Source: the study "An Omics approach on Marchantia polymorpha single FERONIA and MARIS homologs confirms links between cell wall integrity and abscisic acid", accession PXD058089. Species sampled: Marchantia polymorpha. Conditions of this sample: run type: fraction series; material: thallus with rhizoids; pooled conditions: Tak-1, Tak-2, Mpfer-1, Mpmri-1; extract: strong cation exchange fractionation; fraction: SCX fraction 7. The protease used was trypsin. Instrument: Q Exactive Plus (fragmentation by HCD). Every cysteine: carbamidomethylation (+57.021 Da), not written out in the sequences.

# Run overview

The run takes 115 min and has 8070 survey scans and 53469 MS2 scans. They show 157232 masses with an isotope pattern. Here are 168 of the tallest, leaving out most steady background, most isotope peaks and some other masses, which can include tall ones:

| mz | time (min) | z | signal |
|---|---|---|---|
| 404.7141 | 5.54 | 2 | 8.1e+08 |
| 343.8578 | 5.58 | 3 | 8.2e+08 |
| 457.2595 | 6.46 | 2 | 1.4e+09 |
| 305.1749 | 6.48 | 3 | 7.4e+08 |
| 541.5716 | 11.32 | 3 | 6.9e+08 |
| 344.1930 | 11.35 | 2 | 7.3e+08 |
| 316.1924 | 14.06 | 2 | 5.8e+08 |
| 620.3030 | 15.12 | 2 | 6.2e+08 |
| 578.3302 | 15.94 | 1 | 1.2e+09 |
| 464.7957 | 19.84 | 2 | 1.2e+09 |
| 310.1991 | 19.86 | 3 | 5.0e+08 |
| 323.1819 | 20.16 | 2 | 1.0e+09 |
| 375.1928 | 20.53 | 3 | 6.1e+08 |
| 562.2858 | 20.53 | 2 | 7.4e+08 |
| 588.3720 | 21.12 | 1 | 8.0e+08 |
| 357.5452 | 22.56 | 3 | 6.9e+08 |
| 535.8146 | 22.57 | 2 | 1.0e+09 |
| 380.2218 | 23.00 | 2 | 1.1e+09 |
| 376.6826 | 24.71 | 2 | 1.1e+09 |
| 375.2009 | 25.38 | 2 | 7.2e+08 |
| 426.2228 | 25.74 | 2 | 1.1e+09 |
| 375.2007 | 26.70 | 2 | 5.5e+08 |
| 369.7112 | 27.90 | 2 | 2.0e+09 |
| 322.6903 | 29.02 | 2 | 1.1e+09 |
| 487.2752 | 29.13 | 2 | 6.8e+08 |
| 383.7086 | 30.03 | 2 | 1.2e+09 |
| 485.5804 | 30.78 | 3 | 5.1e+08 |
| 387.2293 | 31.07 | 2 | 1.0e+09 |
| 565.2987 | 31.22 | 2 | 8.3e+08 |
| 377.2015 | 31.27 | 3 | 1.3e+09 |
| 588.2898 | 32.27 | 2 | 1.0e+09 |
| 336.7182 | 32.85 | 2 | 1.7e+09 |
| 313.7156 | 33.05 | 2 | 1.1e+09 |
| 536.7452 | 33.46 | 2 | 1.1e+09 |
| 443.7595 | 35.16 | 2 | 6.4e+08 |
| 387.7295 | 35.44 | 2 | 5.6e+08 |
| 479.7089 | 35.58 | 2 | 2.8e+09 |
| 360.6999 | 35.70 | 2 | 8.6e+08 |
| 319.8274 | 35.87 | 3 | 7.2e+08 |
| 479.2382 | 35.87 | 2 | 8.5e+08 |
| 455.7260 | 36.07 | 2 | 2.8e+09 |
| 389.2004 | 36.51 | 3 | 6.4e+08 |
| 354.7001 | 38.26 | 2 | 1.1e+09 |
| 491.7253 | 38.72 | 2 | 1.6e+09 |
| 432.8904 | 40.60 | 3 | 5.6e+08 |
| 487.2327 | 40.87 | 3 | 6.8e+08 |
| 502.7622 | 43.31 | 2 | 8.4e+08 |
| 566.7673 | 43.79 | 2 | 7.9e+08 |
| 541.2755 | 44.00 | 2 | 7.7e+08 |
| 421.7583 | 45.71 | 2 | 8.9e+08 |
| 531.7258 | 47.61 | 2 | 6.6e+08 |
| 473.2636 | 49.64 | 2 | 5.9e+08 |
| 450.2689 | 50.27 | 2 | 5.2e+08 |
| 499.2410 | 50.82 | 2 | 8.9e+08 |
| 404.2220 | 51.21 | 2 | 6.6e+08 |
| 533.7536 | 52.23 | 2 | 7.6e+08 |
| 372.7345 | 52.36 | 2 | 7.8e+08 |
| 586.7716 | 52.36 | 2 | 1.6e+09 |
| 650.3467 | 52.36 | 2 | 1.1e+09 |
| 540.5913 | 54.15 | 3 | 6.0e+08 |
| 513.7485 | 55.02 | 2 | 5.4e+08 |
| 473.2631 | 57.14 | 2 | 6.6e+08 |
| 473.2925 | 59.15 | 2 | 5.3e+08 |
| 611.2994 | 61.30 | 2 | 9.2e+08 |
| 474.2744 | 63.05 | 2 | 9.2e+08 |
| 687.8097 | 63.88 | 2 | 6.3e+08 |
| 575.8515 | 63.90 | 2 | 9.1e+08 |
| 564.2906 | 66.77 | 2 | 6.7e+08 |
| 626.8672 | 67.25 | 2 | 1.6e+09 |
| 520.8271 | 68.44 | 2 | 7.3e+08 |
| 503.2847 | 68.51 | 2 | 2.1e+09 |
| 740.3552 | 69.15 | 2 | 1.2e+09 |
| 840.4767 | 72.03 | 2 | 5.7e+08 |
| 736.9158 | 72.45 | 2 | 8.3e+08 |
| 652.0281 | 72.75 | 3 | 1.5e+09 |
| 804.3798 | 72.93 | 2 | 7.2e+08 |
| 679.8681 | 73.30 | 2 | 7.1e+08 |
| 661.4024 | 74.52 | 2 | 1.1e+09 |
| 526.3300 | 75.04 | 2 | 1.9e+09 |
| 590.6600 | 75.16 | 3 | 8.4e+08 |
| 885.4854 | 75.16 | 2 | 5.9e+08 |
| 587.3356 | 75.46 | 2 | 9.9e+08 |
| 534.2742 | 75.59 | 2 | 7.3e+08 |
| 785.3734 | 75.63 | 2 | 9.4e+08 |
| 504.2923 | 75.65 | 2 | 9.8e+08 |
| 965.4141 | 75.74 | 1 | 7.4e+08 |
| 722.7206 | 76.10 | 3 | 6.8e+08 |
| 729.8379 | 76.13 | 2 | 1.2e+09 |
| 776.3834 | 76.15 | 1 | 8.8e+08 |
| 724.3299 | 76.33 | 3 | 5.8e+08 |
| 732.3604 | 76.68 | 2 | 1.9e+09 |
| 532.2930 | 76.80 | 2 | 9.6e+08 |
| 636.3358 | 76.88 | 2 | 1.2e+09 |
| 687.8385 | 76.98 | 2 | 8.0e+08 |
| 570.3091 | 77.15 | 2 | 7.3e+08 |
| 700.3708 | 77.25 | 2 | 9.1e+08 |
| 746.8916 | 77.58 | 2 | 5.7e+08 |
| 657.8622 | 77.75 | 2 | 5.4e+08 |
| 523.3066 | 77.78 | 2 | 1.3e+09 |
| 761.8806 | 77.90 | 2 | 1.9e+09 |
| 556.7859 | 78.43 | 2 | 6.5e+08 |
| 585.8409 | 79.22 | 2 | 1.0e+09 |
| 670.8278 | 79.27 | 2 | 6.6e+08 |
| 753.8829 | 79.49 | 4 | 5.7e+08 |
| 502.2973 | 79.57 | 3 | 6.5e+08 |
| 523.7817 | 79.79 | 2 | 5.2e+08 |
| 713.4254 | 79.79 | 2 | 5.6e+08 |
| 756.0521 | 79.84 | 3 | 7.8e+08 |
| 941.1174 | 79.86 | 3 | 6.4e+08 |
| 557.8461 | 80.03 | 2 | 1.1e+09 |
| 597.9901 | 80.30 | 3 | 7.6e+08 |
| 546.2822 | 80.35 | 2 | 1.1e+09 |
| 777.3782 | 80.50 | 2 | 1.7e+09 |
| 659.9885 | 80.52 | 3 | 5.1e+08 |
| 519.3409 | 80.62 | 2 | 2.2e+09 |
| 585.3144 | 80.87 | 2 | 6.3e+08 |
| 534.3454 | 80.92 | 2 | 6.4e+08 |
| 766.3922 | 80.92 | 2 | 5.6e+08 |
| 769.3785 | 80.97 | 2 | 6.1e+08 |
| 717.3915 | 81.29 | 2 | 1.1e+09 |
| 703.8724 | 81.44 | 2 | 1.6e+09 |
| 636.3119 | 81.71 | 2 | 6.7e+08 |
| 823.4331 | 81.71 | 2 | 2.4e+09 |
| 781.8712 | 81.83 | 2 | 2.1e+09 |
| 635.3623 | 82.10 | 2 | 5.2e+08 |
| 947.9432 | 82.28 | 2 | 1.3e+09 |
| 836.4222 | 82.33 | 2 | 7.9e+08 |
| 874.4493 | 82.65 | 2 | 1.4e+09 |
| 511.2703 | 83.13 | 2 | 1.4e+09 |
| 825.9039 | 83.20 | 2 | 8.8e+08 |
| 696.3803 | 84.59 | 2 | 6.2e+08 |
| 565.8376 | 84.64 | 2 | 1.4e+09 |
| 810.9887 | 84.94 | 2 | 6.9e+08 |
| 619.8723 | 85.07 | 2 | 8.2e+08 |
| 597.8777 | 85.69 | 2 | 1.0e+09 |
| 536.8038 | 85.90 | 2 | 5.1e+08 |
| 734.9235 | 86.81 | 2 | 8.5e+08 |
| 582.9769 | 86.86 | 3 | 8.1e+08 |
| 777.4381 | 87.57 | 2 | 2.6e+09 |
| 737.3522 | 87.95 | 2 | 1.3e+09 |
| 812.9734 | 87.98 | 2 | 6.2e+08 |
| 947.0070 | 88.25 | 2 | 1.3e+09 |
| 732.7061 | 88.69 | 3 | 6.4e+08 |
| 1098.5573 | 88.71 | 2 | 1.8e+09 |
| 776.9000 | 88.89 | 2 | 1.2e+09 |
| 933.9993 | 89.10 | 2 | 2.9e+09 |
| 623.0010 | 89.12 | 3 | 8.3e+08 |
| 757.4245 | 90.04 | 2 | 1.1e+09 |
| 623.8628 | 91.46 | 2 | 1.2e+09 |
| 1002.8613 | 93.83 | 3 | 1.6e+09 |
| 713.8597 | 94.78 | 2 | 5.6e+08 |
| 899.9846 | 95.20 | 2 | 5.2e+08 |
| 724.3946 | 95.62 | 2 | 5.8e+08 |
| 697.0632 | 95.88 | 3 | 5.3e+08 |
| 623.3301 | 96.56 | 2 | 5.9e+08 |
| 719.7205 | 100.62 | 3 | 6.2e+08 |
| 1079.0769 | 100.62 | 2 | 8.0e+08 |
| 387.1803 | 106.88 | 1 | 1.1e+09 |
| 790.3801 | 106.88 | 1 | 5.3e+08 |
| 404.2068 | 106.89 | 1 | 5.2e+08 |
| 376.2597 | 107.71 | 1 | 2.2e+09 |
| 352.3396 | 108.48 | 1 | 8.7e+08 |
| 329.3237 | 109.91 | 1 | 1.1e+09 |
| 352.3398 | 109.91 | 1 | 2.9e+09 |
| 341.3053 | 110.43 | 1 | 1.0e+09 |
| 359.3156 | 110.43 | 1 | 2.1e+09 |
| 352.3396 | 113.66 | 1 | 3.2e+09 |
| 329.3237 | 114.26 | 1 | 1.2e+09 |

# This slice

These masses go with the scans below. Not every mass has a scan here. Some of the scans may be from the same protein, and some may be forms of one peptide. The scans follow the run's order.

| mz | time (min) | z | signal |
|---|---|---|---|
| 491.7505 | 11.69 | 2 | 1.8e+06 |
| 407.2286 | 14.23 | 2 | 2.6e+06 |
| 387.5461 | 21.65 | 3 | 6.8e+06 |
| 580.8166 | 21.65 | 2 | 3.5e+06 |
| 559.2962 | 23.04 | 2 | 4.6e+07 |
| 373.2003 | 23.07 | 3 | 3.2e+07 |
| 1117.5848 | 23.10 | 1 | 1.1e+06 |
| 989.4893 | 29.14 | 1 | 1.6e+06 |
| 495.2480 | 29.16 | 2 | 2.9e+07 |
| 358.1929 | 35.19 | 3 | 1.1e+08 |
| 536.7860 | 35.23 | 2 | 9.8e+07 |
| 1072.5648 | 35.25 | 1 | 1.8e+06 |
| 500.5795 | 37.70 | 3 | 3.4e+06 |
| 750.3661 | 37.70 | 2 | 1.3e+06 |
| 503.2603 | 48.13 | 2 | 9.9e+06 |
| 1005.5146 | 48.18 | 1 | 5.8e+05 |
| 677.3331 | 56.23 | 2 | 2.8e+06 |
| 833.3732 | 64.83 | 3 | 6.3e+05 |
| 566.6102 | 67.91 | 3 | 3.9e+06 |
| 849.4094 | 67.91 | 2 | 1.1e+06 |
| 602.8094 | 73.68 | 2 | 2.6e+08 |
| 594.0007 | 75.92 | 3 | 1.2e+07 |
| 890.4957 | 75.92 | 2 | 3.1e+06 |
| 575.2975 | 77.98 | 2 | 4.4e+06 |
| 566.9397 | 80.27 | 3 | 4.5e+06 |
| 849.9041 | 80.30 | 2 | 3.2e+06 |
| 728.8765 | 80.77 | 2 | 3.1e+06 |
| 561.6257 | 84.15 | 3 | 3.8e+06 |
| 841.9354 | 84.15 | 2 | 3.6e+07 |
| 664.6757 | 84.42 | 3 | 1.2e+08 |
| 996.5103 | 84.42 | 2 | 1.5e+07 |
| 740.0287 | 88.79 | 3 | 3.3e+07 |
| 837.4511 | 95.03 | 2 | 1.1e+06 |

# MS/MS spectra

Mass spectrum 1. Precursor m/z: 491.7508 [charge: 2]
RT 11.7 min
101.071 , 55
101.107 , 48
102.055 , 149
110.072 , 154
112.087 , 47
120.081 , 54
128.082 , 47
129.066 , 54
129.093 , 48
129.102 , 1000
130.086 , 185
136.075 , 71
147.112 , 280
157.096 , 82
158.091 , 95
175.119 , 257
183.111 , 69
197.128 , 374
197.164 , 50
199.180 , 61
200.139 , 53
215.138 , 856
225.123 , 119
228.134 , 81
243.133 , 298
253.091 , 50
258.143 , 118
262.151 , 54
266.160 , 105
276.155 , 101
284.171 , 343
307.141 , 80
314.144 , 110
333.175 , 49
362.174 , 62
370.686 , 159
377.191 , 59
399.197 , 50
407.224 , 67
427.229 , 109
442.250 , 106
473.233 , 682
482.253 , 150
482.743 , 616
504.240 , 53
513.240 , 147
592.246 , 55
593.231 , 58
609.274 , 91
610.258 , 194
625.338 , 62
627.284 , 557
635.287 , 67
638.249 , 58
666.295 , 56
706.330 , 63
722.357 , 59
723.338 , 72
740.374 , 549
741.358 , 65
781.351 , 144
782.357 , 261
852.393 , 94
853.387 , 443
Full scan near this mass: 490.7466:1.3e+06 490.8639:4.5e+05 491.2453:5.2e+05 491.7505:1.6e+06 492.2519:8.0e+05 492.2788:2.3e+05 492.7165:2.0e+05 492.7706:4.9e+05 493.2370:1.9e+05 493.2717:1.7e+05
Match: ELLNNDHK
ID confidence: high, 99%
Next best: none
Source protein: Terpene synthase (Mp_4g05010, A0AAF6B6H9)
What each peak is: y1 at 147.112; y2 at 284.171; y3 at 399.197; y4 at 513.240; y5 at 627.284; y5^2 at 314.144; y6 at 740.374; y6^2 at 370.686; y7^2 at 427.229; b2 at 243.133; y1-H2O at 129.102; y1-NH3 at 130.086; y2-H2O at 266.160; y5-H2O at 609.274; y5-NH3 at 610.258; y6-H2O at 722.357; y6-NH3 at 723.338; y6-NH3^2 at 362.174; b2-H2O at 225.123; a1 at 102.055; a2 at 215.138; precursor-H2O^2 at 482.743; internal-LN-CO at 200.139; internal-LN at 228.134; internal-DH at 253.091; imm(K) at 101.107; imm(H) at 110.072

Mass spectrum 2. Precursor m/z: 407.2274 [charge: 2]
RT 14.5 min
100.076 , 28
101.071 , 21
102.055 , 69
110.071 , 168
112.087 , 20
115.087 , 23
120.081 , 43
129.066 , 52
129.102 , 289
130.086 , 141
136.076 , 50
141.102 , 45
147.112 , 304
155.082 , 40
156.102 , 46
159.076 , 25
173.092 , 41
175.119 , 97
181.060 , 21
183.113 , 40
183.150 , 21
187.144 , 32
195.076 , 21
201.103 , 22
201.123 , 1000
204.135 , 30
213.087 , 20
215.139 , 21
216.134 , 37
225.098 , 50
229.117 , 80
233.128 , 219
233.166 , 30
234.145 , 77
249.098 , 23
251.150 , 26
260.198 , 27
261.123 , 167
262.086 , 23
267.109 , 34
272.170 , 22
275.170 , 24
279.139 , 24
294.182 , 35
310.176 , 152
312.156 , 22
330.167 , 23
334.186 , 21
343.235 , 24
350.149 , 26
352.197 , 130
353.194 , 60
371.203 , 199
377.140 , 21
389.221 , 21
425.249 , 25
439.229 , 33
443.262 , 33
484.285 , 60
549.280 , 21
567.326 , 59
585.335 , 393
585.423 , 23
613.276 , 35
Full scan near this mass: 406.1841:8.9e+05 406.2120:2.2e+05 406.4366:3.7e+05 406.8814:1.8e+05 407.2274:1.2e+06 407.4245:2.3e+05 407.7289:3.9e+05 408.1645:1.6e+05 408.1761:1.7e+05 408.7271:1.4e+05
Match: DITIHSK
ID confidence: high, 98%
Next best: none
Source protein: Translin-associated protein X (AXG93_2550s1290, A0A176VNB3)
What each peak is: y1 at 147.112; y2 at 234.145; y3 at 371.203; y4 at 484.285; y5 at 585.335; b2 at 229.117; b3 at 330.167; y1-H2O at 129.102; y1-NH3 at 130.086; y2-H2O at 216.134; y3-H2O at 353.194; y5-H2O at 567.326; b3-H2O at 312.156; a2 at 201.123; internal-IT-CO at 187.144; internal-IT at 215.139; internal-HS at 225.098; internal-IH at 251.150; internal-TIH-H2O at 334.186; internal-TIH at 352.197; internal-TIHS at 439.229; imm(H) at 110.071

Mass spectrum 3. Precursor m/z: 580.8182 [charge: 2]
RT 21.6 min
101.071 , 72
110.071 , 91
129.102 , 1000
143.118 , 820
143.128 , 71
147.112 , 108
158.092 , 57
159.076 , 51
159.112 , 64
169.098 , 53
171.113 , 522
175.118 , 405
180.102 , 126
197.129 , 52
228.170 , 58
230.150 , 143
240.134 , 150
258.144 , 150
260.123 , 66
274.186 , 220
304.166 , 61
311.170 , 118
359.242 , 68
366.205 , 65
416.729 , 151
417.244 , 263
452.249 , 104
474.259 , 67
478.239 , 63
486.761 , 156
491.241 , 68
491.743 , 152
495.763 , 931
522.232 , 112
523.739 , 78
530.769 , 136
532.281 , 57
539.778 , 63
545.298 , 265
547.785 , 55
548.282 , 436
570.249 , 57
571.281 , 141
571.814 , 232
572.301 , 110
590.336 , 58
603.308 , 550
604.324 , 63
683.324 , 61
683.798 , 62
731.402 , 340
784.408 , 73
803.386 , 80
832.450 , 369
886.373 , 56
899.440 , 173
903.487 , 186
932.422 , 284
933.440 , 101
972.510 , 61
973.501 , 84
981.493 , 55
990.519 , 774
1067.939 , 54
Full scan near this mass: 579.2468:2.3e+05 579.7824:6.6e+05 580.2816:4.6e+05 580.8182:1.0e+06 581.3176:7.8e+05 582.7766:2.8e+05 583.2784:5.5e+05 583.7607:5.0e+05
Match: AVSATKADIER
ID confidence: high, 99%
Next best: none
Source protein: Uncharacterized protein (AXG93_2294s1090, A0A176WFB3)
What each peak is: y1 at 175.118; y3 at 417.244; y5 at 603.308; y6 at 731.402; y6^2 at 366.205; y7 at 832.450; y7^2 at 416.729; y8 at 903.487; y8^2 at 452.249; y9 at 990.519; y9^2 at 495.763; y10^2 at 545.298; b2 at 171.113; b3 at 258.144; y1-NH3 at 158.092; y9-H2O at 972.510; y9-NH3 at 973.501; y9-H2O^2 at 486.761; b3-H2O at 240.134; b4-H2O at 311.170; a2 at 143.118; a3 at 230.150; precursor-H2O^2 at 571.814; precursor-NH3^2 at 572.301; internal-SA at 159.076; internal-SAT at 260.123

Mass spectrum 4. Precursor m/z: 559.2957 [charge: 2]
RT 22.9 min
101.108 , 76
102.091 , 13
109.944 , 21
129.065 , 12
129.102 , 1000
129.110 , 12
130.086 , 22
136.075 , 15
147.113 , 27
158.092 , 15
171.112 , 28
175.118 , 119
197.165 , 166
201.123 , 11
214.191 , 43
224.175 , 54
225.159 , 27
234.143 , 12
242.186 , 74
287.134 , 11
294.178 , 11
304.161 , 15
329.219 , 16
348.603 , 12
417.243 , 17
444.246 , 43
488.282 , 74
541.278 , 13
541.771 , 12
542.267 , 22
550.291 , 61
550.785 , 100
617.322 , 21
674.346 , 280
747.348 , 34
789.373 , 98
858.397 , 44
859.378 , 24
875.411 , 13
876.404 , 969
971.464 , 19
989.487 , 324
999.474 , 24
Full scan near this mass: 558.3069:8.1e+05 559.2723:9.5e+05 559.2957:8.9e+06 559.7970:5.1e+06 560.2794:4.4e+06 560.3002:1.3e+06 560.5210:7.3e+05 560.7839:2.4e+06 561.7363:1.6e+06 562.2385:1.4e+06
Match: KISDGEALER
ID confidence: high, 99%
Next best: none
Source protein: Uncharacterized protein (AXG93_2294s1090, A0A176WFB3)
What each peak is: y1 at 175.118; y2 at 304.161; y3 at 417.243; y4 at 488.282; y5 at 617.322; y6 at 674.346; y7 at 789.373; y8 at 876.404; y9 at 989.487; b2 at 242.186; b3 at 329.219; b4 at 444.246; y1-NH3 at 158.092; y2-NH3 at 287.134; y8-H2O at 858.397; y8-NH3 at 859.378; b2-H2O at 224.175; b2-NH3 at 225.159; a1 at 101.108; a2 at 214.191; precursor-H2O^2 at 550.291; precursor-NH3^2 at 550.785; internal-IS at 201.123

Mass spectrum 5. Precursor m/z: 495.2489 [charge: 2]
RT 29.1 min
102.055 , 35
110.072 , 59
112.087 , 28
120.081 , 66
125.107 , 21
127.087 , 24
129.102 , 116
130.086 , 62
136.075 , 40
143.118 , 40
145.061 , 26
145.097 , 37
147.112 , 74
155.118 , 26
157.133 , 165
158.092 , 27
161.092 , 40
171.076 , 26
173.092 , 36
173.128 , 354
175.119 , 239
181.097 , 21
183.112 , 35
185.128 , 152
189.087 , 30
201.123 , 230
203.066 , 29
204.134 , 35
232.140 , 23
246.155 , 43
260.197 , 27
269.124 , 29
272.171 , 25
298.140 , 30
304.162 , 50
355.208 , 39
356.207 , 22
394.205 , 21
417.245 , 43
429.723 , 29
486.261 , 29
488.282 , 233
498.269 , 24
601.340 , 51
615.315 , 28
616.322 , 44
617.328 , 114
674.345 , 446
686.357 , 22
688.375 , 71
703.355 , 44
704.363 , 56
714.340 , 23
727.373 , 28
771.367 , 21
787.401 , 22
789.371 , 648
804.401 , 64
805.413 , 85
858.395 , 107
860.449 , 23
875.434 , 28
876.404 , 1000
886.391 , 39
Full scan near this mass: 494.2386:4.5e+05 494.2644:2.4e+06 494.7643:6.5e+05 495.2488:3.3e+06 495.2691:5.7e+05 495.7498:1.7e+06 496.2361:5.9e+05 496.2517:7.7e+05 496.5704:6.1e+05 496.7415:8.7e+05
Compared with scan 4, this peptide measures about 128.09 Da lighter. Recurring here: scan 4's y1, y2, y3, y4, y5, y6, y7 and y8. Shifted by that mass: that scan's b3 to 201.123 (b2 here).
Match: ISDGEALER
ID confidence: high, 99%
Next best: none
Source protein: Uncharacterized protein (AXG93_2294s1090, A0A176WFB3)
What each peak is: y1 at 175.119; y2 at 304.162; y3 at 417.245; y4 at 488.282; y5 at 617.328; y6 at 674.345; y7 at 789.371; y8 at 876.404; b2 at 201.123; y1-NH3 at 158.092; y7-H2O at 771.367; y8-H2O at 858.395; b2-H2O at 183.112; b3-H2O at 298.140; a2 at 173.128; internal-AL-CO at 157.133; internal-AL at 185.128; internal-SD at 203.066; imm(E) at 102.055; imm(R-NH3) at 112.087

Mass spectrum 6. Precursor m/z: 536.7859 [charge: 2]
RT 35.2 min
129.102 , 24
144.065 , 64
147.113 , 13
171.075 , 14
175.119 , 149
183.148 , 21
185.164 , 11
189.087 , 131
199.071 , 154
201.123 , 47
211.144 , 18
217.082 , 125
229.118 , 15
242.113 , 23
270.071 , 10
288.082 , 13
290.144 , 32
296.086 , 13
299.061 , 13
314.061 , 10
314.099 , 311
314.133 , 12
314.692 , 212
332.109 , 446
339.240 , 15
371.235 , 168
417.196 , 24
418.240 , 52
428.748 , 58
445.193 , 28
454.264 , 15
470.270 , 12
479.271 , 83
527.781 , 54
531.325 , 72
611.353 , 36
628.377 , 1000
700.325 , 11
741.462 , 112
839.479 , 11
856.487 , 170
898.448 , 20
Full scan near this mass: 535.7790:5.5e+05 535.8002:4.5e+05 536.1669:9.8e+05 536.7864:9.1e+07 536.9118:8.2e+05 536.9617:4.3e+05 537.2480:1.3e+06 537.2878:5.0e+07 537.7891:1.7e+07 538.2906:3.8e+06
Match: DTDLPLKDR
ID confidence: high, 99%
Next best: none
Source protein: Uncharacterized protein (AXG93_2294s1090, A0A176WFB3)
What each peak is: y1 at 175.119; y2 at 290.144; y3 at 418.240; y4 at 531.325; y5 at 628.377; y5^2 at 314.692; y6 at 741.462; y6^2 at 371.235; y7 at 856.487; y7^2 at 428.748; y8^2 at 479.271; b2 at 217.082; b3 at 332.109; b4 at 445.193; b8 at 898.448; y5-NH3 at 611.353; y8-H2O^2 at 470.270; b2-H2O at 199.071; b3-H2O at 314.099; a2 at 189.087; a4 at 417.196; precursor-H2O^2 at 527.781; internal-LP-CO at 183.148; internal-DL-CO at 201.123; internal-LP at 211.144; internal-DL at 229.118; internal-PLK at 339.240; internal-PLKD at 454.264

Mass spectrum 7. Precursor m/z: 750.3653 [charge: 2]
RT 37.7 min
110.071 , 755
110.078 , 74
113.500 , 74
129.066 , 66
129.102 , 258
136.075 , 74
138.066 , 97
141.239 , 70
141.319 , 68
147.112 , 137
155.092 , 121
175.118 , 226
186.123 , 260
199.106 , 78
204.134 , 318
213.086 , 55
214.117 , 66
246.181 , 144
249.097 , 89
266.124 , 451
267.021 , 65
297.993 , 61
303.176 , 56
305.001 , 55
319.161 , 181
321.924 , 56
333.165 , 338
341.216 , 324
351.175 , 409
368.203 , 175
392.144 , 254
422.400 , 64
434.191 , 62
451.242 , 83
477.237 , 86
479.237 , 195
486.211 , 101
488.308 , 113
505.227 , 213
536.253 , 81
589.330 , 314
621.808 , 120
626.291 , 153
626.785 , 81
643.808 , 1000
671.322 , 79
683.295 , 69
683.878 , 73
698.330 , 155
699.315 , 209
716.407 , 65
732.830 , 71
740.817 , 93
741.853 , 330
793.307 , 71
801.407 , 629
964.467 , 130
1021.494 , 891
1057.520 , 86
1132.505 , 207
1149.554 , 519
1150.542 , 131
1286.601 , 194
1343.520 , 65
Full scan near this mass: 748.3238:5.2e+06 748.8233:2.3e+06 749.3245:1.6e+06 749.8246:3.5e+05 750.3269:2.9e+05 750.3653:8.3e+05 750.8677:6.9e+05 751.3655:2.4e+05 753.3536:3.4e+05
Match: NVHQGYPDATLER
ID confidence: high, 99%
Next best: none
Source protein: CRAL-TRIO domain-containing protein (MARPO_0030s0043, A0A2R6X871)
What each peak is: y1 at 175.118; y5 at 589.330; y7 at 801.407; y8 at 964.467; y9 at 1021.494; y10 at 1149.554; y11 at 1286.601; y11^2 at 643.808; b2 at 214.117; b3 at 351.175; b4 at 479.237; b5 at 536.253; b6 at 699.315; y10-NH3 at 1132.505; b3-H2O at 333.165; a2 at 186.123; a4 at 451.242; a6 at 671.322; precursor-NH3^2 at 741.853; internal-PD at 213.086; internal-HQ at 266.124; internal-HQGY at 486.211; imm(H) at 110.071; imm(Y) at 136.075

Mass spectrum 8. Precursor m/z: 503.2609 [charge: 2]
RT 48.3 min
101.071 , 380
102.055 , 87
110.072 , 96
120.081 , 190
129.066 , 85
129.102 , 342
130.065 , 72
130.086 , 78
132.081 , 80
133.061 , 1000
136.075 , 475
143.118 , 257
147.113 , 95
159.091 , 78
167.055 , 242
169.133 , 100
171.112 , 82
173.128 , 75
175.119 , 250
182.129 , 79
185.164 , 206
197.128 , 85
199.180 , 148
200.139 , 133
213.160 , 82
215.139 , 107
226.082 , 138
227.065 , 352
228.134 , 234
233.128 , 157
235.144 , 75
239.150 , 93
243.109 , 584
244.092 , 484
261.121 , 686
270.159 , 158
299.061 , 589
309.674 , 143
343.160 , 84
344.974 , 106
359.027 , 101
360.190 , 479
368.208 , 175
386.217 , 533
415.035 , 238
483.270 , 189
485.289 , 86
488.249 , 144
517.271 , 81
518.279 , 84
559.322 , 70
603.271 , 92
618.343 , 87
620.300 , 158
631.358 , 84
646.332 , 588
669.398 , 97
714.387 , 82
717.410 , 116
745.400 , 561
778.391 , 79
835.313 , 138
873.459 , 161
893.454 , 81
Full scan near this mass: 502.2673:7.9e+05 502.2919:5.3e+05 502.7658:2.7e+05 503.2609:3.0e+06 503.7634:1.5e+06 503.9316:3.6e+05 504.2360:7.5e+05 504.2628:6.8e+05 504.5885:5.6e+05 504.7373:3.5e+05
Match: KAWPYVQN
ID confidence: high, 99%
Next best: none
Source protein: Uncharacterized protein (AXG93_2294s1090, A0A176WFB3)
What each peak is: y1 at 133.061; y2 at 261.121; y3 at 360.190; y5 at 620.300; b2 at 200.139; b3 at 386.217; b4 at 483.270; b5 at 646.332; b6 at 745.400; b7 at 873.459; y2-H2O at 243.109; y2-NH3 at 244.092; y3-NH3 at 343.160; y5-NH3 at 603.271; b2-H2O at 182.129; b3-H2O at 368.208; a5 at 618.343; a6 at 717.410; internal-VQ at 228.134; internal-PYVQ at 488.249; imm(Q) at 101.071; imm(Y) at 136.075; imm(W) at 159.091

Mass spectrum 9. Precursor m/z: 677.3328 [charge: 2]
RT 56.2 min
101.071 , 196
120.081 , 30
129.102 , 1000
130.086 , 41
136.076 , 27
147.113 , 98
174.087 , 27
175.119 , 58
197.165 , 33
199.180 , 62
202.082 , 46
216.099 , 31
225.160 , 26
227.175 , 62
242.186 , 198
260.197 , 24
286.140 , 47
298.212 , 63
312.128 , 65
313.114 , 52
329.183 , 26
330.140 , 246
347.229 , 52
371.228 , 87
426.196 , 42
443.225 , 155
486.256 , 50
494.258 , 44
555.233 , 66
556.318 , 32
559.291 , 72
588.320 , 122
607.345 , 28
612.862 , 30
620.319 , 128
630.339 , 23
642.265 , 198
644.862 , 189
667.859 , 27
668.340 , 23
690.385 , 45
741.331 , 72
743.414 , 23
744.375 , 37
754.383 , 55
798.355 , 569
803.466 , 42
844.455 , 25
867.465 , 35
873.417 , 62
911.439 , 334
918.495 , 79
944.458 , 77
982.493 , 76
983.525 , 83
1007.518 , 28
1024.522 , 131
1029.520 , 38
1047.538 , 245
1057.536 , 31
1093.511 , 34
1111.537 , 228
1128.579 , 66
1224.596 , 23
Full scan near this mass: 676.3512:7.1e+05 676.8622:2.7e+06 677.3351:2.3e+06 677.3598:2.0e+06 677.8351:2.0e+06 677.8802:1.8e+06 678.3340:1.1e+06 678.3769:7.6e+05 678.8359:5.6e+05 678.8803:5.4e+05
Match: NSQLIGVSGYCR
ID confidence: high, 99%
Next best: none
Source protein: CRAL-TRIO domain-containing protein (MARPO_0030s0043, A0A2R6X871)
What each peak is: y1 at 175.119; y4 at 555.233; y5 at 642.265; y6 at 741.331; y7 at 798.355; y8 at 911.439; y9 at 1024.522; b2 at 202.082; b3 at 330.140; b4 at 443.225; b3-H2O at 312.128; b3-NH3 at 313.114; b4-NH3 at 426.196; a2 at 174.087; internal-SQL at 329.183; imm(Q) at 101.071; imm(Y) at 136.076
Looks chimeric with: LKEDIM[Oxidation]LM[Oxidation]SLK [z=2] - y1 at 147.113; b2 at 242.186; y2 at 260.197; y3 at 347.229; b3 at 371.228; b4 at 486.256; y5 at 607.345; y6 at 754.383; y7 at 867.465; y8 at 982.493; y9 at 1111.537

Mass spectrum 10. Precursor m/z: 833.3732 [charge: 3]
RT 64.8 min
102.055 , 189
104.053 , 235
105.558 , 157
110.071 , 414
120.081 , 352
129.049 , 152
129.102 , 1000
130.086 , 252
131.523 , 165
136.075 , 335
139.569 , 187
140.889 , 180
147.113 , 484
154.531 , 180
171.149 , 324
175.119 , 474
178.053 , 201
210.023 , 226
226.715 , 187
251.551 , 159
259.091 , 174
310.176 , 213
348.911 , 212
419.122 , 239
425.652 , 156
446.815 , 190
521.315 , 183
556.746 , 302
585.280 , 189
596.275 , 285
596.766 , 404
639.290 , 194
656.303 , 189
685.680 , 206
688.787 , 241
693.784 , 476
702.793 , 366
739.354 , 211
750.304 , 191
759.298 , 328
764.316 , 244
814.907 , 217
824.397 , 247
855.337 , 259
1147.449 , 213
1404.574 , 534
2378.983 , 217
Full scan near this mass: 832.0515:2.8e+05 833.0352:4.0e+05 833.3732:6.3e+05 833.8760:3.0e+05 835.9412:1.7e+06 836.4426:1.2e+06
Match: no reliable match

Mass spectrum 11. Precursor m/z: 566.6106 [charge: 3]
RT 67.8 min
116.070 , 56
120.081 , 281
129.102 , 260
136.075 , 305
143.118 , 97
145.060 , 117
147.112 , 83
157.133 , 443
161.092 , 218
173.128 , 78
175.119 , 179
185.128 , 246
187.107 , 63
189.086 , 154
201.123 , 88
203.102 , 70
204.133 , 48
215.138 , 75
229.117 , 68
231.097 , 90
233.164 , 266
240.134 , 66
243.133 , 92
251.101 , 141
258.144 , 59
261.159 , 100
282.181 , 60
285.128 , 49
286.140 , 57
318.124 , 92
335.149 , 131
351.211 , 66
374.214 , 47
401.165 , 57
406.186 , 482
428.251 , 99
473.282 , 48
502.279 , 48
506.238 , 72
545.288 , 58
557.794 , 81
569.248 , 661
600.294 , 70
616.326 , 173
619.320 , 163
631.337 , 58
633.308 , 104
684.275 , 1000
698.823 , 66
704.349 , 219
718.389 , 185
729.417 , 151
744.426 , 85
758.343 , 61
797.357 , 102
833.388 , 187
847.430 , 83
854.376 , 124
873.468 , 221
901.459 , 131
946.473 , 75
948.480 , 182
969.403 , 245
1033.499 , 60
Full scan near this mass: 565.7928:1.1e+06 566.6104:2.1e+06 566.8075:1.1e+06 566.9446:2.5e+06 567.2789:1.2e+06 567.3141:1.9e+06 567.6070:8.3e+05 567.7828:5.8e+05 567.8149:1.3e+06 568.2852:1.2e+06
Match: TSIKDALDGLDYACR
ID confidence: high, 99%
Next best: none
Source protein: Uncharacterized protein (AXG93_2294s1090, A0A176WFB3)
What each peak is: y1 at 175.119; y2 at 335.149; y3 at 406.186; y4 at 569.248; y4^2 at 285.128; y5 at 684.275; y6 at 797.357; y7 at 854.376; y8 at 969.403; y12^2 at 698.823; b2 at 189.086; b5 at 545.288; b6 at 616.326; b7 at 729.417; b9 at 901.459; y2-NH3 at 318.124; a2 at 161.092; a9 at 873.468; internal-AL-CO at 157.133; internal-SI-CO at 173.128; internal-AL at 185.128; internal-SI at 201.123; internal-LD at 229.117; internal-LDG at 286.140; internal-DGLD at 401.165; internal-IKDA at 428.251; imm(Y) at 136.075

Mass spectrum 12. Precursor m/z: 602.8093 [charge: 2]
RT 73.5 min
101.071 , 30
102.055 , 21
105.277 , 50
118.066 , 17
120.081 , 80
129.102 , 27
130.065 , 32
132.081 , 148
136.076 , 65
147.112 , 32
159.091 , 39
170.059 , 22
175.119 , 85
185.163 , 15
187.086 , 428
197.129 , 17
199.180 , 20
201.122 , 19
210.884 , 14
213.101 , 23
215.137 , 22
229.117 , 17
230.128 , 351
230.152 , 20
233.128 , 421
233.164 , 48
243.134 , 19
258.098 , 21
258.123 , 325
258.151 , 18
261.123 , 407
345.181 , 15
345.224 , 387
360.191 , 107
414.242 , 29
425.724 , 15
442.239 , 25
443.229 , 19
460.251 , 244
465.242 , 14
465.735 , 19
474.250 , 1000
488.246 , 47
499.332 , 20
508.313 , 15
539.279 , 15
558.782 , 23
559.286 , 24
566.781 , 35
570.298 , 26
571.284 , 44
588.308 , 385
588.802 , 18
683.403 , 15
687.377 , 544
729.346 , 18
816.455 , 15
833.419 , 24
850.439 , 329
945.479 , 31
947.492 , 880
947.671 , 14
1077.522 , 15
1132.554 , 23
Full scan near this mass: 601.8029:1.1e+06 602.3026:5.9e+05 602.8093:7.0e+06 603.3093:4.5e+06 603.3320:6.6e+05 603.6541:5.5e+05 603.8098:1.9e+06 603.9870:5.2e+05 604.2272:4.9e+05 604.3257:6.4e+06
Match: AWPYVQN[Deamidated]GLR
ID confidence: high, 99%
Next best: none
Source protein: Uncharacterized protein (AXG93_2294s1090, A0A176WFB3)
What each peak is: y1 at 175.119; y3 at 345.224; y4 at 460.251; y5 at 588.308; y6 at 687.377; y7 at 850.439; y7^2 at 425.724; y8 at 947.492; y8^2 at 474.250; b2 at 258.123; y4-H2O at 442.239; y5-NH3 at 571.284; y7-NH3 at 833.419; y8-NH3^2 at 465.735; y9-NH3^2 at 558.782; a2 at 230.128; internal-PY-CO at 233.128; internal-PY at 261.123; internal-PYV at 360.191; internal-PYVQ at 488.246; imm(Q) at 101.071; imm(Y) at 136.076; imm(W) at 159.091; y9-NH3^2 iso1 at 559.286

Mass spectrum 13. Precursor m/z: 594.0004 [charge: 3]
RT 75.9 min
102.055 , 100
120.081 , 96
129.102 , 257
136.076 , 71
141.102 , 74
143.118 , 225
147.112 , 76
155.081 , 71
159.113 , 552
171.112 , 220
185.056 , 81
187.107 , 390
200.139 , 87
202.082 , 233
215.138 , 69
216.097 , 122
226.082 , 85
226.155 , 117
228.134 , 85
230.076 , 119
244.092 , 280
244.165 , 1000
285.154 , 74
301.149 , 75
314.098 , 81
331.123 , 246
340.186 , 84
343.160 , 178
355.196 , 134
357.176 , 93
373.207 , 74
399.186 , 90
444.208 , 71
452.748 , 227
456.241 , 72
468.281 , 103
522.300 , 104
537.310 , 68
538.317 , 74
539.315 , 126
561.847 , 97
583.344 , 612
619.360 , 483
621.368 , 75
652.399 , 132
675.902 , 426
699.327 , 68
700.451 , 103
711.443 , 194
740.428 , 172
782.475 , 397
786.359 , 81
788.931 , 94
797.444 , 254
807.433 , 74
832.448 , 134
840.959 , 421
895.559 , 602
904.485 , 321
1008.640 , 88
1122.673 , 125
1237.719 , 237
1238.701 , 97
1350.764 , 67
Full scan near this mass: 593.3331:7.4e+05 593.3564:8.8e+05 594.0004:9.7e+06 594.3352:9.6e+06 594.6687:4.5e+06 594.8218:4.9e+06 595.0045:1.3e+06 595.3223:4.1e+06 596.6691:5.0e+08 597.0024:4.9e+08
Match: VSNEIDNILAKPIEPK
ID confidence: high, 99%
Next best: none
Source protein: CRAL-TRIO domain-containing protein (MARPO_0030s0043, A0A2R6X871)
What each peak is: y1 at 147.112; y2 at 244.165; y3 at 373.207; y5 at 583.344; y6 at 711.443; y7 at 782.475; y8 at 895.559; y9 at 1008.640; y10^2 at 561.847; y11 at 1237.719; y11^2 at 619.360; y12^2 at 675.902; y13^2 at 740.428; y14^2 at 797.444; y15^2 at 840.959; b2 at 187.107; b3 at 301.149; y1-H2O at 129.102; y2-H2O at 226.155; y3-H2O at 355.196; y4-H2O at 468.281; y14-NH3^2 at 788.931; y15-NH3^2 at 832.448; a2 at 159.113; internal-AK at 200.139; internal-SN at 202.082; internal-NE-CO at 216.097; internal-NE-H2O at 226.082; internal-NI at 228.134; internal-DN at 230.076; internal-NE at 244.092; internal-SNE at 331.123; internal-PIE at 340.186; internal-IDN at 343.160; internal-NEI at 357.176; internal-SNEI at 444.208; internal-IDNI at 456.241; imm(E) at 102.055

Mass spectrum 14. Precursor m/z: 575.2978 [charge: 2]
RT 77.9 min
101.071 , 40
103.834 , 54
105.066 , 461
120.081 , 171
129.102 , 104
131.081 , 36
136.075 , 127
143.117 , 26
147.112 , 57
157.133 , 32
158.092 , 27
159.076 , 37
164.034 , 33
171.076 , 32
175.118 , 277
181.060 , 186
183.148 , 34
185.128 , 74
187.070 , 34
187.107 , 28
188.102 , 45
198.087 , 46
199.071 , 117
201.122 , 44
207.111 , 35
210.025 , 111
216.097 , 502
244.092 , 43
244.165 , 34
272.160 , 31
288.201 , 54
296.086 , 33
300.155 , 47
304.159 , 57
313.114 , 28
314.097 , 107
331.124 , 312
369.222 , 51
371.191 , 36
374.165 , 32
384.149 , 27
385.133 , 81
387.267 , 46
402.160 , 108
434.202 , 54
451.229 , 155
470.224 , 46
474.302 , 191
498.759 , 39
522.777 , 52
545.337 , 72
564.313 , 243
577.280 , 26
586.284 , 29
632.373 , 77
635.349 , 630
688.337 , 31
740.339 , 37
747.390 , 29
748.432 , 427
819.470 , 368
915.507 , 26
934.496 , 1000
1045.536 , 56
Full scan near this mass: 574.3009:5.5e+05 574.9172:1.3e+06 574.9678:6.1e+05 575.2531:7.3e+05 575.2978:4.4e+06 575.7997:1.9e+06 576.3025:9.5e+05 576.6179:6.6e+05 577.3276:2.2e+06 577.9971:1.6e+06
Match: SQDALALFER
ID confidence: high, 99%
Next best: none
Source protein: Pentacotripeptide-repeat region of PRORP domain-containing protein (AXG93_4685s1040, A0A176WLW2)
What each peak is: y1 at 175.118; y2 at 304.159; y3 at 451.229; y4 at 564.313; y5 at 635.349; y6 at 748.432; y7 at 819.470; y8 at 934.496; b2 at 216.097; b3 at 331.124; b4 at 402.160; b6 at 586.284; y1-NH3 at 158.092; y3-NH3 at 434.202; y9-NH3 at 1045.536; y9-H2O^2 at 522.777; b2-H2O at 198.087; b2-NH3 at 199.071; b3-H2O at 313.114; b3-NH3 at 314.097; b4-H2O at 384.149; b4-NH3 at 385.133; a2 at 188.102; a4 at 374.165; internal-AL-CO at 157.133; internal-DA-CO at 159.076; internal-AL at 185.128; internal-DA at 187.070; internal-QD at 244.092; internal-DAL at 300.155; internal-DALA at 371.191; imm(Q) at 101.071; imm(F) at 120.081

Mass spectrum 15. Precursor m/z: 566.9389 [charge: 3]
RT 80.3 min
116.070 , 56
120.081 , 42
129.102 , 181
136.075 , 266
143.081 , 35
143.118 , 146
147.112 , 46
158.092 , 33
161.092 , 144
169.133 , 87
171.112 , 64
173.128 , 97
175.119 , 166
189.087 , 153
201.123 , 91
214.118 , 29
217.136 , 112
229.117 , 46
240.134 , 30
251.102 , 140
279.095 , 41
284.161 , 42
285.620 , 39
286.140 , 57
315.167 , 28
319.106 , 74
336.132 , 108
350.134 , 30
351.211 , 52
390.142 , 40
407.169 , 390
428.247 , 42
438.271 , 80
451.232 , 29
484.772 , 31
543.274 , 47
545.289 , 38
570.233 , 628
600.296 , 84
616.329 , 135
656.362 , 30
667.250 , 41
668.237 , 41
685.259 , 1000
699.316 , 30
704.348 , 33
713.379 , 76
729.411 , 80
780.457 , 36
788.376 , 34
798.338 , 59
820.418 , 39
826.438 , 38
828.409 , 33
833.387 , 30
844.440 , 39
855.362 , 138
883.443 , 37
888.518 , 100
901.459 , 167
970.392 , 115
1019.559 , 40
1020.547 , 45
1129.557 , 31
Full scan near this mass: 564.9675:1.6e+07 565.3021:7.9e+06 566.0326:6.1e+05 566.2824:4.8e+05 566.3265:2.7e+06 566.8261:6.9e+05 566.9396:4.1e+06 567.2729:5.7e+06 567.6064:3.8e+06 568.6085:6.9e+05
Match: unidentified

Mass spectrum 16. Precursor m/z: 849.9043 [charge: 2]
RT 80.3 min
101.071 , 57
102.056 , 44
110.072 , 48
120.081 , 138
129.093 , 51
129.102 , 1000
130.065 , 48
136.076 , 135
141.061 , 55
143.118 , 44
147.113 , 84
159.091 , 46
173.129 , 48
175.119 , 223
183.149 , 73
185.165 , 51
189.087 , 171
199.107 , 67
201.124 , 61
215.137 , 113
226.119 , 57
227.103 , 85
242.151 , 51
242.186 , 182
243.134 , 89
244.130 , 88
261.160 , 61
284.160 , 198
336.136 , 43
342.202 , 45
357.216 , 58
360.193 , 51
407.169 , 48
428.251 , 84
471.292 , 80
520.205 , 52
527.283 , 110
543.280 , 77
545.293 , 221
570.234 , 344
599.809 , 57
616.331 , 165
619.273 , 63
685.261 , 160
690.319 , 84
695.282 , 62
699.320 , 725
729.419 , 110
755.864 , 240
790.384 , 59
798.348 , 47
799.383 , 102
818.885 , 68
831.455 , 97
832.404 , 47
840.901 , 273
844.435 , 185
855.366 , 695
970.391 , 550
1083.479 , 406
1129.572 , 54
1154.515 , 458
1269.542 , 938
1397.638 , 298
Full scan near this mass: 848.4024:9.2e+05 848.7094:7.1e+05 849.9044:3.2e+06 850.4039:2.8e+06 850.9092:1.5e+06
Match: unassigned

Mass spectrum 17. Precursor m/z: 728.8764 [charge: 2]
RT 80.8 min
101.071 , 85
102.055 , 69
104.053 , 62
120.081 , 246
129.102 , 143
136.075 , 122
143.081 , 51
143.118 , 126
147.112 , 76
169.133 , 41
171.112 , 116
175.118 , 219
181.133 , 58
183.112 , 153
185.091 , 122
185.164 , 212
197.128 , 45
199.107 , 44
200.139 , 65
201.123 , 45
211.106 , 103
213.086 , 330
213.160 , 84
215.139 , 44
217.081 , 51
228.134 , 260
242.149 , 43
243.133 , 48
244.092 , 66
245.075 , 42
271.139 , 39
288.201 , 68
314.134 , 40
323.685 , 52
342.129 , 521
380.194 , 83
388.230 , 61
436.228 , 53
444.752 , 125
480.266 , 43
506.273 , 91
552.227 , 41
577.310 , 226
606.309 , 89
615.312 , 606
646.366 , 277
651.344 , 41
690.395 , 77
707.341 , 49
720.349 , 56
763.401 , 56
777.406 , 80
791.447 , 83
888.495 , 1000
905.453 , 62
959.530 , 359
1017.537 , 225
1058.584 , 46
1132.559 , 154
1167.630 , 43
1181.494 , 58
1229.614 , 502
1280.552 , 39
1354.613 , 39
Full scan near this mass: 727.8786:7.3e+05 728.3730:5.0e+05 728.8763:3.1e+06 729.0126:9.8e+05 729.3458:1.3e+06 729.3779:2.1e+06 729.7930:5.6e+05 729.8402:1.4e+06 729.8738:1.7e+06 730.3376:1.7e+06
Match: LNPDEPTIASMLR
ID confidence: high, 99%
Next best: none
Source protein: Pentacotripeptide-repeat region of PRORP domain-containing protein (AXG93_4685s1040, A0A176WLW2)
What each peak is: y1 at 175.118; y2 at 288.201; y4 at 506.273; y5 at 577.310; y6 at 690.395; y7 at 791.447; y8 at 888.495; y8^2 at 444.752; y9 at 1017.537; y10 at 1132.559; y11 at 1229.614; y11^2 at 615.312; b2 at 228.134; y11-H2O^2 at 606.309; b2-NH3 at 211.106; b5-NH3 at 552.227; a2 at 200.139; internal-PT-CO at 171.112; internal-PD-CO at 185.091; internal-TI-H2O at 197.128; internal-PT at 199.107; internal-PD at 213.086; internal-TI at 215.139; internal-DE-CO at 217.081; internal-DE at 245.075; internal-PDE at 342.129; imm(E) at 102.055; imm(M) at 104.053

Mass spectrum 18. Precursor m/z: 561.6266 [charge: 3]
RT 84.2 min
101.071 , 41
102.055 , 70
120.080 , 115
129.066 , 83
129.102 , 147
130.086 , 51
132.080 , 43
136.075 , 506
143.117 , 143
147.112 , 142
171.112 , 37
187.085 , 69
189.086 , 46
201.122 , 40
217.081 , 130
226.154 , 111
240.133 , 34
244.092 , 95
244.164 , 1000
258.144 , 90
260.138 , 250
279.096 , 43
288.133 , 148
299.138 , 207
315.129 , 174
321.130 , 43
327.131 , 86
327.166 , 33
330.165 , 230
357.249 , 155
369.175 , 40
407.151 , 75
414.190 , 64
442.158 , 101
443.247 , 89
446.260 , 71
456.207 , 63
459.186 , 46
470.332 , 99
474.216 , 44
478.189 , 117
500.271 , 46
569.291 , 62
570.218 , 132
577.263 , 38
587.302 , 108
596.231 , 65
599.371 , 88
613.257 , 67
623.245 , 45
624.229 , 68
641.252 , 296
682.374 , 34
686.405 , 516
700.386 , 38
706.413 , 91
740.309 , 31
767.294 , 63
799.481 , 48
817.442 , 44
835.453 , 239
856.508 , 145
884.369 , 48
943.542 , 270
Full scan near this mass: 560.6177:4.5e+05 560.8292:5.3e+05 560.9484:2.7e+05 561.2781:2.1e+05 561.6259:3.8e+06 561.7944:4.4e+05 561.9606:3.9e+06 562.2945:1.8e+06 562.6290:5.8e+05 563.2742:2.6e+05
Match: YYDQAVSGISEIIPK
ID confidence: high, 99%
Next best: none
Source protein: Uncharacterized protein (AXG93_2294s1090, A0A176WFB3)
What each peak is: y1 at 147.112; y2 at 244.164; y3 at 357.249; y4 at 470.332; y5 at 599.371; y6 at 686.405; y7 at 799.481; y8 at 856.508; y9 at 943.542; b2 at 327.131; b3 at 442.158; b4 at 570.218; b5 at 641.252; b8 at 884.369; y1-H2O at 129.102; y1-NH3 at 130.086; y2-H2O at 226.154; b5-H2O at 623.245; b5-NH3 at 624.229; a2 at 299.138; a5 at 613.257; internal-AV-CO at 143.117; internal-AV at 171.112; internal-SE-CO at 189.086; internal-IS at 201.122; internal-SE at 217.081; internal-AVS-H2O at 240.133; internal-DQ at 244.092; internal-AVS at 258.144; internal-YD at 279.096; internal-DQA at 315.129; internal-ISE at 330.165; internal-YDQ at 407.151; internal-ISEI at 443.247; internal-YDQA at 478.189; imm(Q) at 101.071; imm(E) at 102.055; imm(Y) at 136.075

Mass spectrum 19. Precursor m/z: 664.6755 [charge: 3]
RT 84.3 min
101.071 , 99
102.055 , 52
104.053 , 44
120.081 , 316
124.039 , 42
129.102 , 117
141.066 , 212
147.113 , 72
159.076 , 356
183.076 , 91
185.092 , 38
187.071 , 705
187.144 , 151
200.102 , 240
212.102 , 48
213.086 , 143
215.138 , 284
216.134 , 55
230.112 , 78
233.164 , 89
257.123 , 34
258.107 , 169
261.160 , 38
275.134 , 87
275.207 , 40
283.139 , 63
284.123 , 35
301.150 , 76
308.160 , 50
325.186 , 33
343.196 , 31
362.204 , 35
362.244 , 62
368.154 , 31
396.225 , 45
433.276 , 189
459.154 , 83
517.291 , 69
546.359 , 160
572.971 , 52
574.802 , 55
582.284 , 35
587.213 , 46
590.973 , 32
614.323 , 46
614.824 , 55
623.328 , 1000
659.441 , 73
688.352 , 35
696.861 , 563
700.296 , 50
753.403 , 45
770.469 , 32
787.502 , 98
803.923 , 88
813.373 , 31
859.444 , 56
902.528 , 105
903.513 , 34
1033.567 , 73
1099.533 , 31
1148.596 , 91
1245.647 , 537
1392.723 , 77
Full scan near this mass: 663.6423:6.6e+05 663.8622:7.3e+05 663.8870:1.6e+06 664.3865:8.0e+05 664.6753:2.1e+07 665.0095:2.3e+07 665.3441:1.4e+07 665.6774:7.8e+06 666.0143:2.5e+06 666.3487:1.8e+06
Match: GEAQTLFPDMDQLIASKK
ID confidence: high, 99%
Next best: none
Source protein: Uncharacterized protein (AXG93_2294s1090, A0A176WFB3)
What each peak is: y1 at 147.113; y2 at 275.207; y4 at 433.276; y5 at 546.359; y6 at 659.441; y7 at 787.502; y8 at 902.528; y9 at 1033.567; y9^2 at 517.291; y10 at 1148.596; y10^2 at 574.802; y11 at 1245.647; y11^2 at 623.328; y12 at 1392.723; y12^2 at 696.861; y13^2 at 753.403; y14^2 at 803.923; b2 at 187.071; b3 at 258.107; y1-H2O at 129.102; y7-NH3 at 770.469; y11-H2O^2 at 614.323; y12-NH3^2 at 688.352; y15-NH3^2 at 859.444; b4-H2O at 368.154; b6-H2O at 582.284; a2 at 159.076; a3 at 230.112; internal-PD-CO at 185.092; internal-TL-CO at 187.144; internal-AQ at 200.102; internal-PD at 213.086; internal-TL at 215.138; internal-SK at 216.134; internal-LF-CO at 233.164; internal-LF at 261.160; internal-AQT-H2O at 283.139; internal-AQT at 301.150; internal-QTL-H2O at 325.186; internal-QTL at 343.196; internal-TLF at 362.204; internal-PDMD at 459.154; internal-PDMDQ at 587.213; internal-PDMDQL at 700.296; imm(Q) at 101.071; imm(E) at 102.055; imm(M) at 104.053; imm(F) at 120.081; y11-H2O^2 iso1 at 614.824

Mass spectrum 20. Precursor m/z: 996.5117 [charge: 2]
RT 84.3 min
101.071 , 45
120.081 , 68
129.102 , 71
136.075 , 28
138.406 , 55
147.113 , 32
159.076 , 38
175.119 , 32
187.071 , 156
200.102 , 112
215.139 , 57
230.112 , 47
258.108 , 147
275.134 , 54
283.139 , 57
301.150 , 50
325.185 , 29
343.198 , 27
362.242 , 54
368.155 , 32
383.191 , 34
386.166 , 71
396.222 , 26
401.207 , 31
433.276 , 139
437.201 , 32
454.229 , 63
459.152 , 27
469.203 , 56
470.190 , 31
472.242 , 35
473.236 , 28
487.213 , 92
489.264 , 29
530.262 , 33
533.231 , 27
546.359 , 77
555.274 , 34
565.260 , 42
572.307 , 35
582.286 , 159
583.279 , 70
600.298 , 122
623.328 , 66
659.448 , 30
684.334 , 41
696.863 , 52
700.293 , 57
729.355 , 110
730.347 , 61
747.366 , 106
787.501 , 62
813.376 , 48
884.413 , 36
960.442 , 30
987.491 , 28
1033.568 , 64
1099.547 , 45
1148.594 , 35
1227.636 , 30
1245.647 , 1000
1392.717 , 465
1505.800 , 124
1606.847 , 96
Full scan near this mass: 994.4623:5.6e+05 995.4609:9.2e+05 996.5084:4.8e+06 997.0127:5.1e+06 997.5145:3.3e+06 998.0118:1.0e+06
The same neutral mass as scan 19, at another charge and at about the same time. Recurring here: scan 19's y6, y7, y9, y10, y11, y11^2, y12 and y12^2.
Match: GEAQTLFPDMDQLIASKK
ID confidence: high, 99%
Next best: none
Source protein: Uncharacterized protein (AXG93_2294s1090, A0A176WFB3)
What each peak is: y1 at 147.113; y3 at 362.242; y4 at 433.276; y5 at 546.359; y6 at 659.448; y7 at 787.501; y9 at 1033.568; y10 at 1148.594; y11 at 1245.647; y11^2 at 623.328; y12 at 1392.717; y12^2 at 696.863; y13 at 1505.800; y14 at 1606.847; b2 at 187.071; b3 at 258.108; b4 at 386.166; b5 at 487.213; b6 at 600.298; b7 at 747.366; y1-H2O at 129.102; y11-H2O at 1227.636; b4-H2O at 368.155; b5-H2O at 469.203; b5-NH3 at 470.190; b6-H2O at 582.286; b7-H2O at 729.355; a2 at 159.076; a3 at 230.112; internal-AQ at 200.102; internal-TL at 215.139; internal-AQT-H2O at 283.139; internal-AQT at 301.150; internal-QTL-H2O at 325.185; internal-QTL at 343.198; internal-PDMD at 459.152; internal-LFPD at 473.236; internal-PDMDQL at 700.293; imm(Q) at 101.071; imm(F) at 120.081

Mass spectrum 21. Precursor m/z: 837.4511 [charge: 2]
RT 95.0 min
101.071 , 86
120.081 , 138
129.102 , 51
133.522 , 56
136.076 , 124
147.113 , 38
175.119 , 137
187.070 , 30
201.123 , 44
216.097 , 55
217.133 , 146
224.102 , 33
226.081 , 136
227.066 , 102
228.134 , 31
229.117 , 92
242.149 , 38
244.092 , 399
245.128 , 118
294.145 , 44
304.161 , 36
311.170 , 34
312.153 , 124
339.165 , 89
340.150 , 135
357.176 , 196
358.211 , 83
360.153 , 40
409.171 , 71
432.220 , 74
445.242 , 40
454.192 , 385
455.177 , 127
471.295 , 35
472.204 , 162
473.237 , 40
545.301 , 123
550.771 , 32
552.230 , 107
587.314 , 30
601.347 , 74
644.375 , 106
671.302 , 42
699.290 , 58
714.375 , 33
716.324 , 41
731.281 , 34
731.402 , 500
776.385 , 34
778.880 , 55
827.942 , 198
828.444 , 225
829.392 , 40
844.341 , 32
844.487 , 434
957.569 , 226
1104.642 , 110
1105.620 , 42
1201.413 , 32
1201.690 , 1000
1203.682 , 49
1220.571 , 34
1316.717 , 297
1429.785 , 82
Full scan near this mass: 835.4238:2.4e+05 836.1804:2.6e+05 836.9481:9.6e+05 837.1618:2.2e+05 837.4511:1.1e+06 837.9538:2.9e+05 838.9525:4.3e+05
Match: QDIDPFLLSVLQER as its M+1 isotope
ID confidence: high, 99%
Next best: none
Source protein: Virilizer N-terminal domain-containing protein (AXG93_2018s1290, A0A176WF42)
What each peak is: y1 at 175.119; y2 at 304.161; y3 at 432.220; y4 at 545.301; y5 at 644.375; y6 at 731.402; y7 at 844.487; y8 at 957.569; y9 at 1104.642; y10 at 1201.690; y10^2 at 601.347; y11 at 1316.717; b2 at 244.092; b3 at 357.176; b4 at 472.204; b6 at 716.324; y6-NH3 at 714.375; b2-H2O at 226.081; b2-NH3 at 227.066; b3-H2O at 339.165; b3-NH3 at 340.150; b4-H2O at 454.192; b4-NH3 at 455.177; b5-NH3 at 552.230; b6-NH3 at 699.290; a1 at 101.071; a2 at 216.097; precursor-H2O^2 at 827.942; internal-LS at 201.123; internal-PF-CO at 217.133; internal-DI at 229.117; internal-LQ at 242.149; internal-PF at 245.128; internal-PFL at 358.211; internal-DPF at 360.153; internal-PFLL at 471.295; internal-IDPF at 473.237; imm(F) at 120.081; precursor-H2O^2 iso1 at 828.444

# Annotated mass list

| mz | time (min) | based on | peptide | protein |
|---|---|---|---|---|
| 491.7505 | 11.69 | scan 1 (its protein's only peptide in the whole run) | ELLNNDHK | Terpene synthase (A0AAF6B6H9) (rests on one peptide) |
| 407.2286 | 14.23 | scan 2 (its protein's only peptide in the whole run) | DITIHSK | Translin-associated protein X (A0A176VNB3) (rests on one peptide) |
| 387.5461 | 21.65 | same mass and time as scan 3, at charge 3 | AVSATKADIER | Uncharacterized protein (A0A176WFB3) |
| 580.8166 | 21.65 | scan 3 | AVSATKADIER | Uncharacterized protein (A0A176WFB3) |
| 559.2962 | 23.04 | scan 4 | KISDGEALER | Uncharacterized protein (A0A176WFB3) |
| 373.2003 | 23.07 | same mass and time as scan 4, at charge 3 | KISDGEALER | Uncharacterized protein (A0A176WFB3) |
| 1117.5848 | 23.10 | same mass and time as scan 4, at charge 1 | KISDGEALER | Uncharacterized protein (A0A176WFB3) |
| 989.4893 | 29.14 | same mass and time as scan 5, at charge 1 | ISDGEALER | Uncharacterized protein (A0A176WFB3) |
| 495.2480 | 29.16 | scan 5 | ISDGEALER | Uncharacterized protein (A0A176WFB3) |
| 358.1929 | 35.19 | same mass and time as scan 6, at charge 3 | DTDLPLKDR | Uncharacterized protein (A0A176WFB3) |
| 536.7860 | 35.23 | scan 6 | DTDLPLKDR | Uncharacterized protein (A0A176WFB3) |
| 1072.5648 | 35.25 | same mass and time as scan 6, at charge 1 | DTDLPLKDR | Uncharacterized protein (A0A176WFB3) |
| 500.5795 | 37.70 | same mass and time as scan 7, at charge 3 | NVHQGYPDATLER | CRAL-TRIO domain-containing protein (A0A2R6X871) |
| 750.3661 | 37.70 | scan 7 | NVHQGYPDATLER | CRAL-TRIO domain-containing protein (A0A2R6X871) |
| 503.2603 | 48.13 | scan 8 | KAWPYVQN | Uncharacterized protein (A0A176WFB3) |
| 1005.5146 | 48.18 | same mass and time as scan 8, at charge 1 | KAWPYVQN | Uncharacterized protein (A0A176WFB3) |
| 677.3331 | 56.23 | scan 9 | NSQLIGVSGYCR | CRAL-TRIO domain-containing protein (A0A2R6X871) |
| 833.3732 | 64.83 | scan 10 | unlabelled | - |
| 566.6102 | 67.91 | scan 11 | TSIKDALDGLDYACR | Uncharacterized protein (A0A176WFB3) |
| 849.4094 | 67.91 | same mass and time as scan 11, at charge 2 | TSIKDALDGLDYACR | Uncharacterized protein (A0A176WFB3) |
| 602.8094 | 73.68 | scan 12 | AWPYVQN[Deamidated]GLR | Uncharacterized protein (A0A176WFB3) |
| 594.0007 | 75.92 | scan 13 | VSNEIDNILAKPIEPK | CRAL-TRIO domain-containing protein (A0A2R6X871) |
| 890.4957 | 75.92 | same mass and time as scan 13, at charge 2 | VSNEIDNILAKPIEPK | CRAL-TRIO domain-containing protein (A0A2R6X871) |
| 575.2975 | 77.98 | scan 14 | SQDALALFER | Pentacotripeptide-repeat region of PRORP domain-containing protein (A0A176WLW2) |
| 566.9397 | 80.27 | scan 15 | unlabelled | - |
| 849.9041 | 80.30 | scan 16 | unlabelled | - |
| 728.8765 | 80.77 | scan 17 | LNPDEPTIASMLR | Pentacotripeptide-repeat region of PRORP domain-containing protein (A0A176WLW2) |
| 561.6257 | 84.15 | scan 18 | YYDQAVSGISEIIPK | Uncharacterized protein (A0A176WFB3) |
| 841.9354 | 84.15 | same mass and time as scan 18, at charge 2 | YYDQAVSGISEIIPK | Uncharacterized protein (A0A176WFB3) |
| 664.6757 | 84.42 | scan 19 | GEAQTLFPDMDQLIASKK | Uncharacterized protein (A0A176WFB3) |
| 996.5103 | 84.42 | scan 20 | GEAQTLFPDMDQLIASKK | Uncharacterized protein (A0A176WFB3) |
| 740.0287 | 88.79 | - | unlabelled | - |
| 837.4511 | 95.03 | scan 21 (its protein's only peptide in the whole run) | QDIDPFLLSVLQER as its M+1 isotope | Virilizer N-terminal domain-containing protein (A0A176WF42) (rests on one peptide) |

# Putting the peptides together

- Scans 3, 4, 5, 6, 8, 11, 12, 18, 19 and 20: 9 peptides of Uncharacterized protein (AXG93_2294s1090, A0A176WFB3). These scans cover residues 106-114, 119-128, 135-174, 187-201 and 211-225 of its 227 residues.
- Scans 7, 9 and 13: 3 peptides of CRAL-TRIO domain-containing protein (MARPO_0030s0043, A0A2R6X871). These scans cover residues 46-58, 82-97 and 105-116 of its 382 residues.
- Scans 14 and 17: 2 peptides of Pentacotripeptide-repeat region of PRORP domain-containing protein (AXG93_4685s1040, A0A176WLW2). These scans cover residues 235-247 and 290-299 of its 892 residues.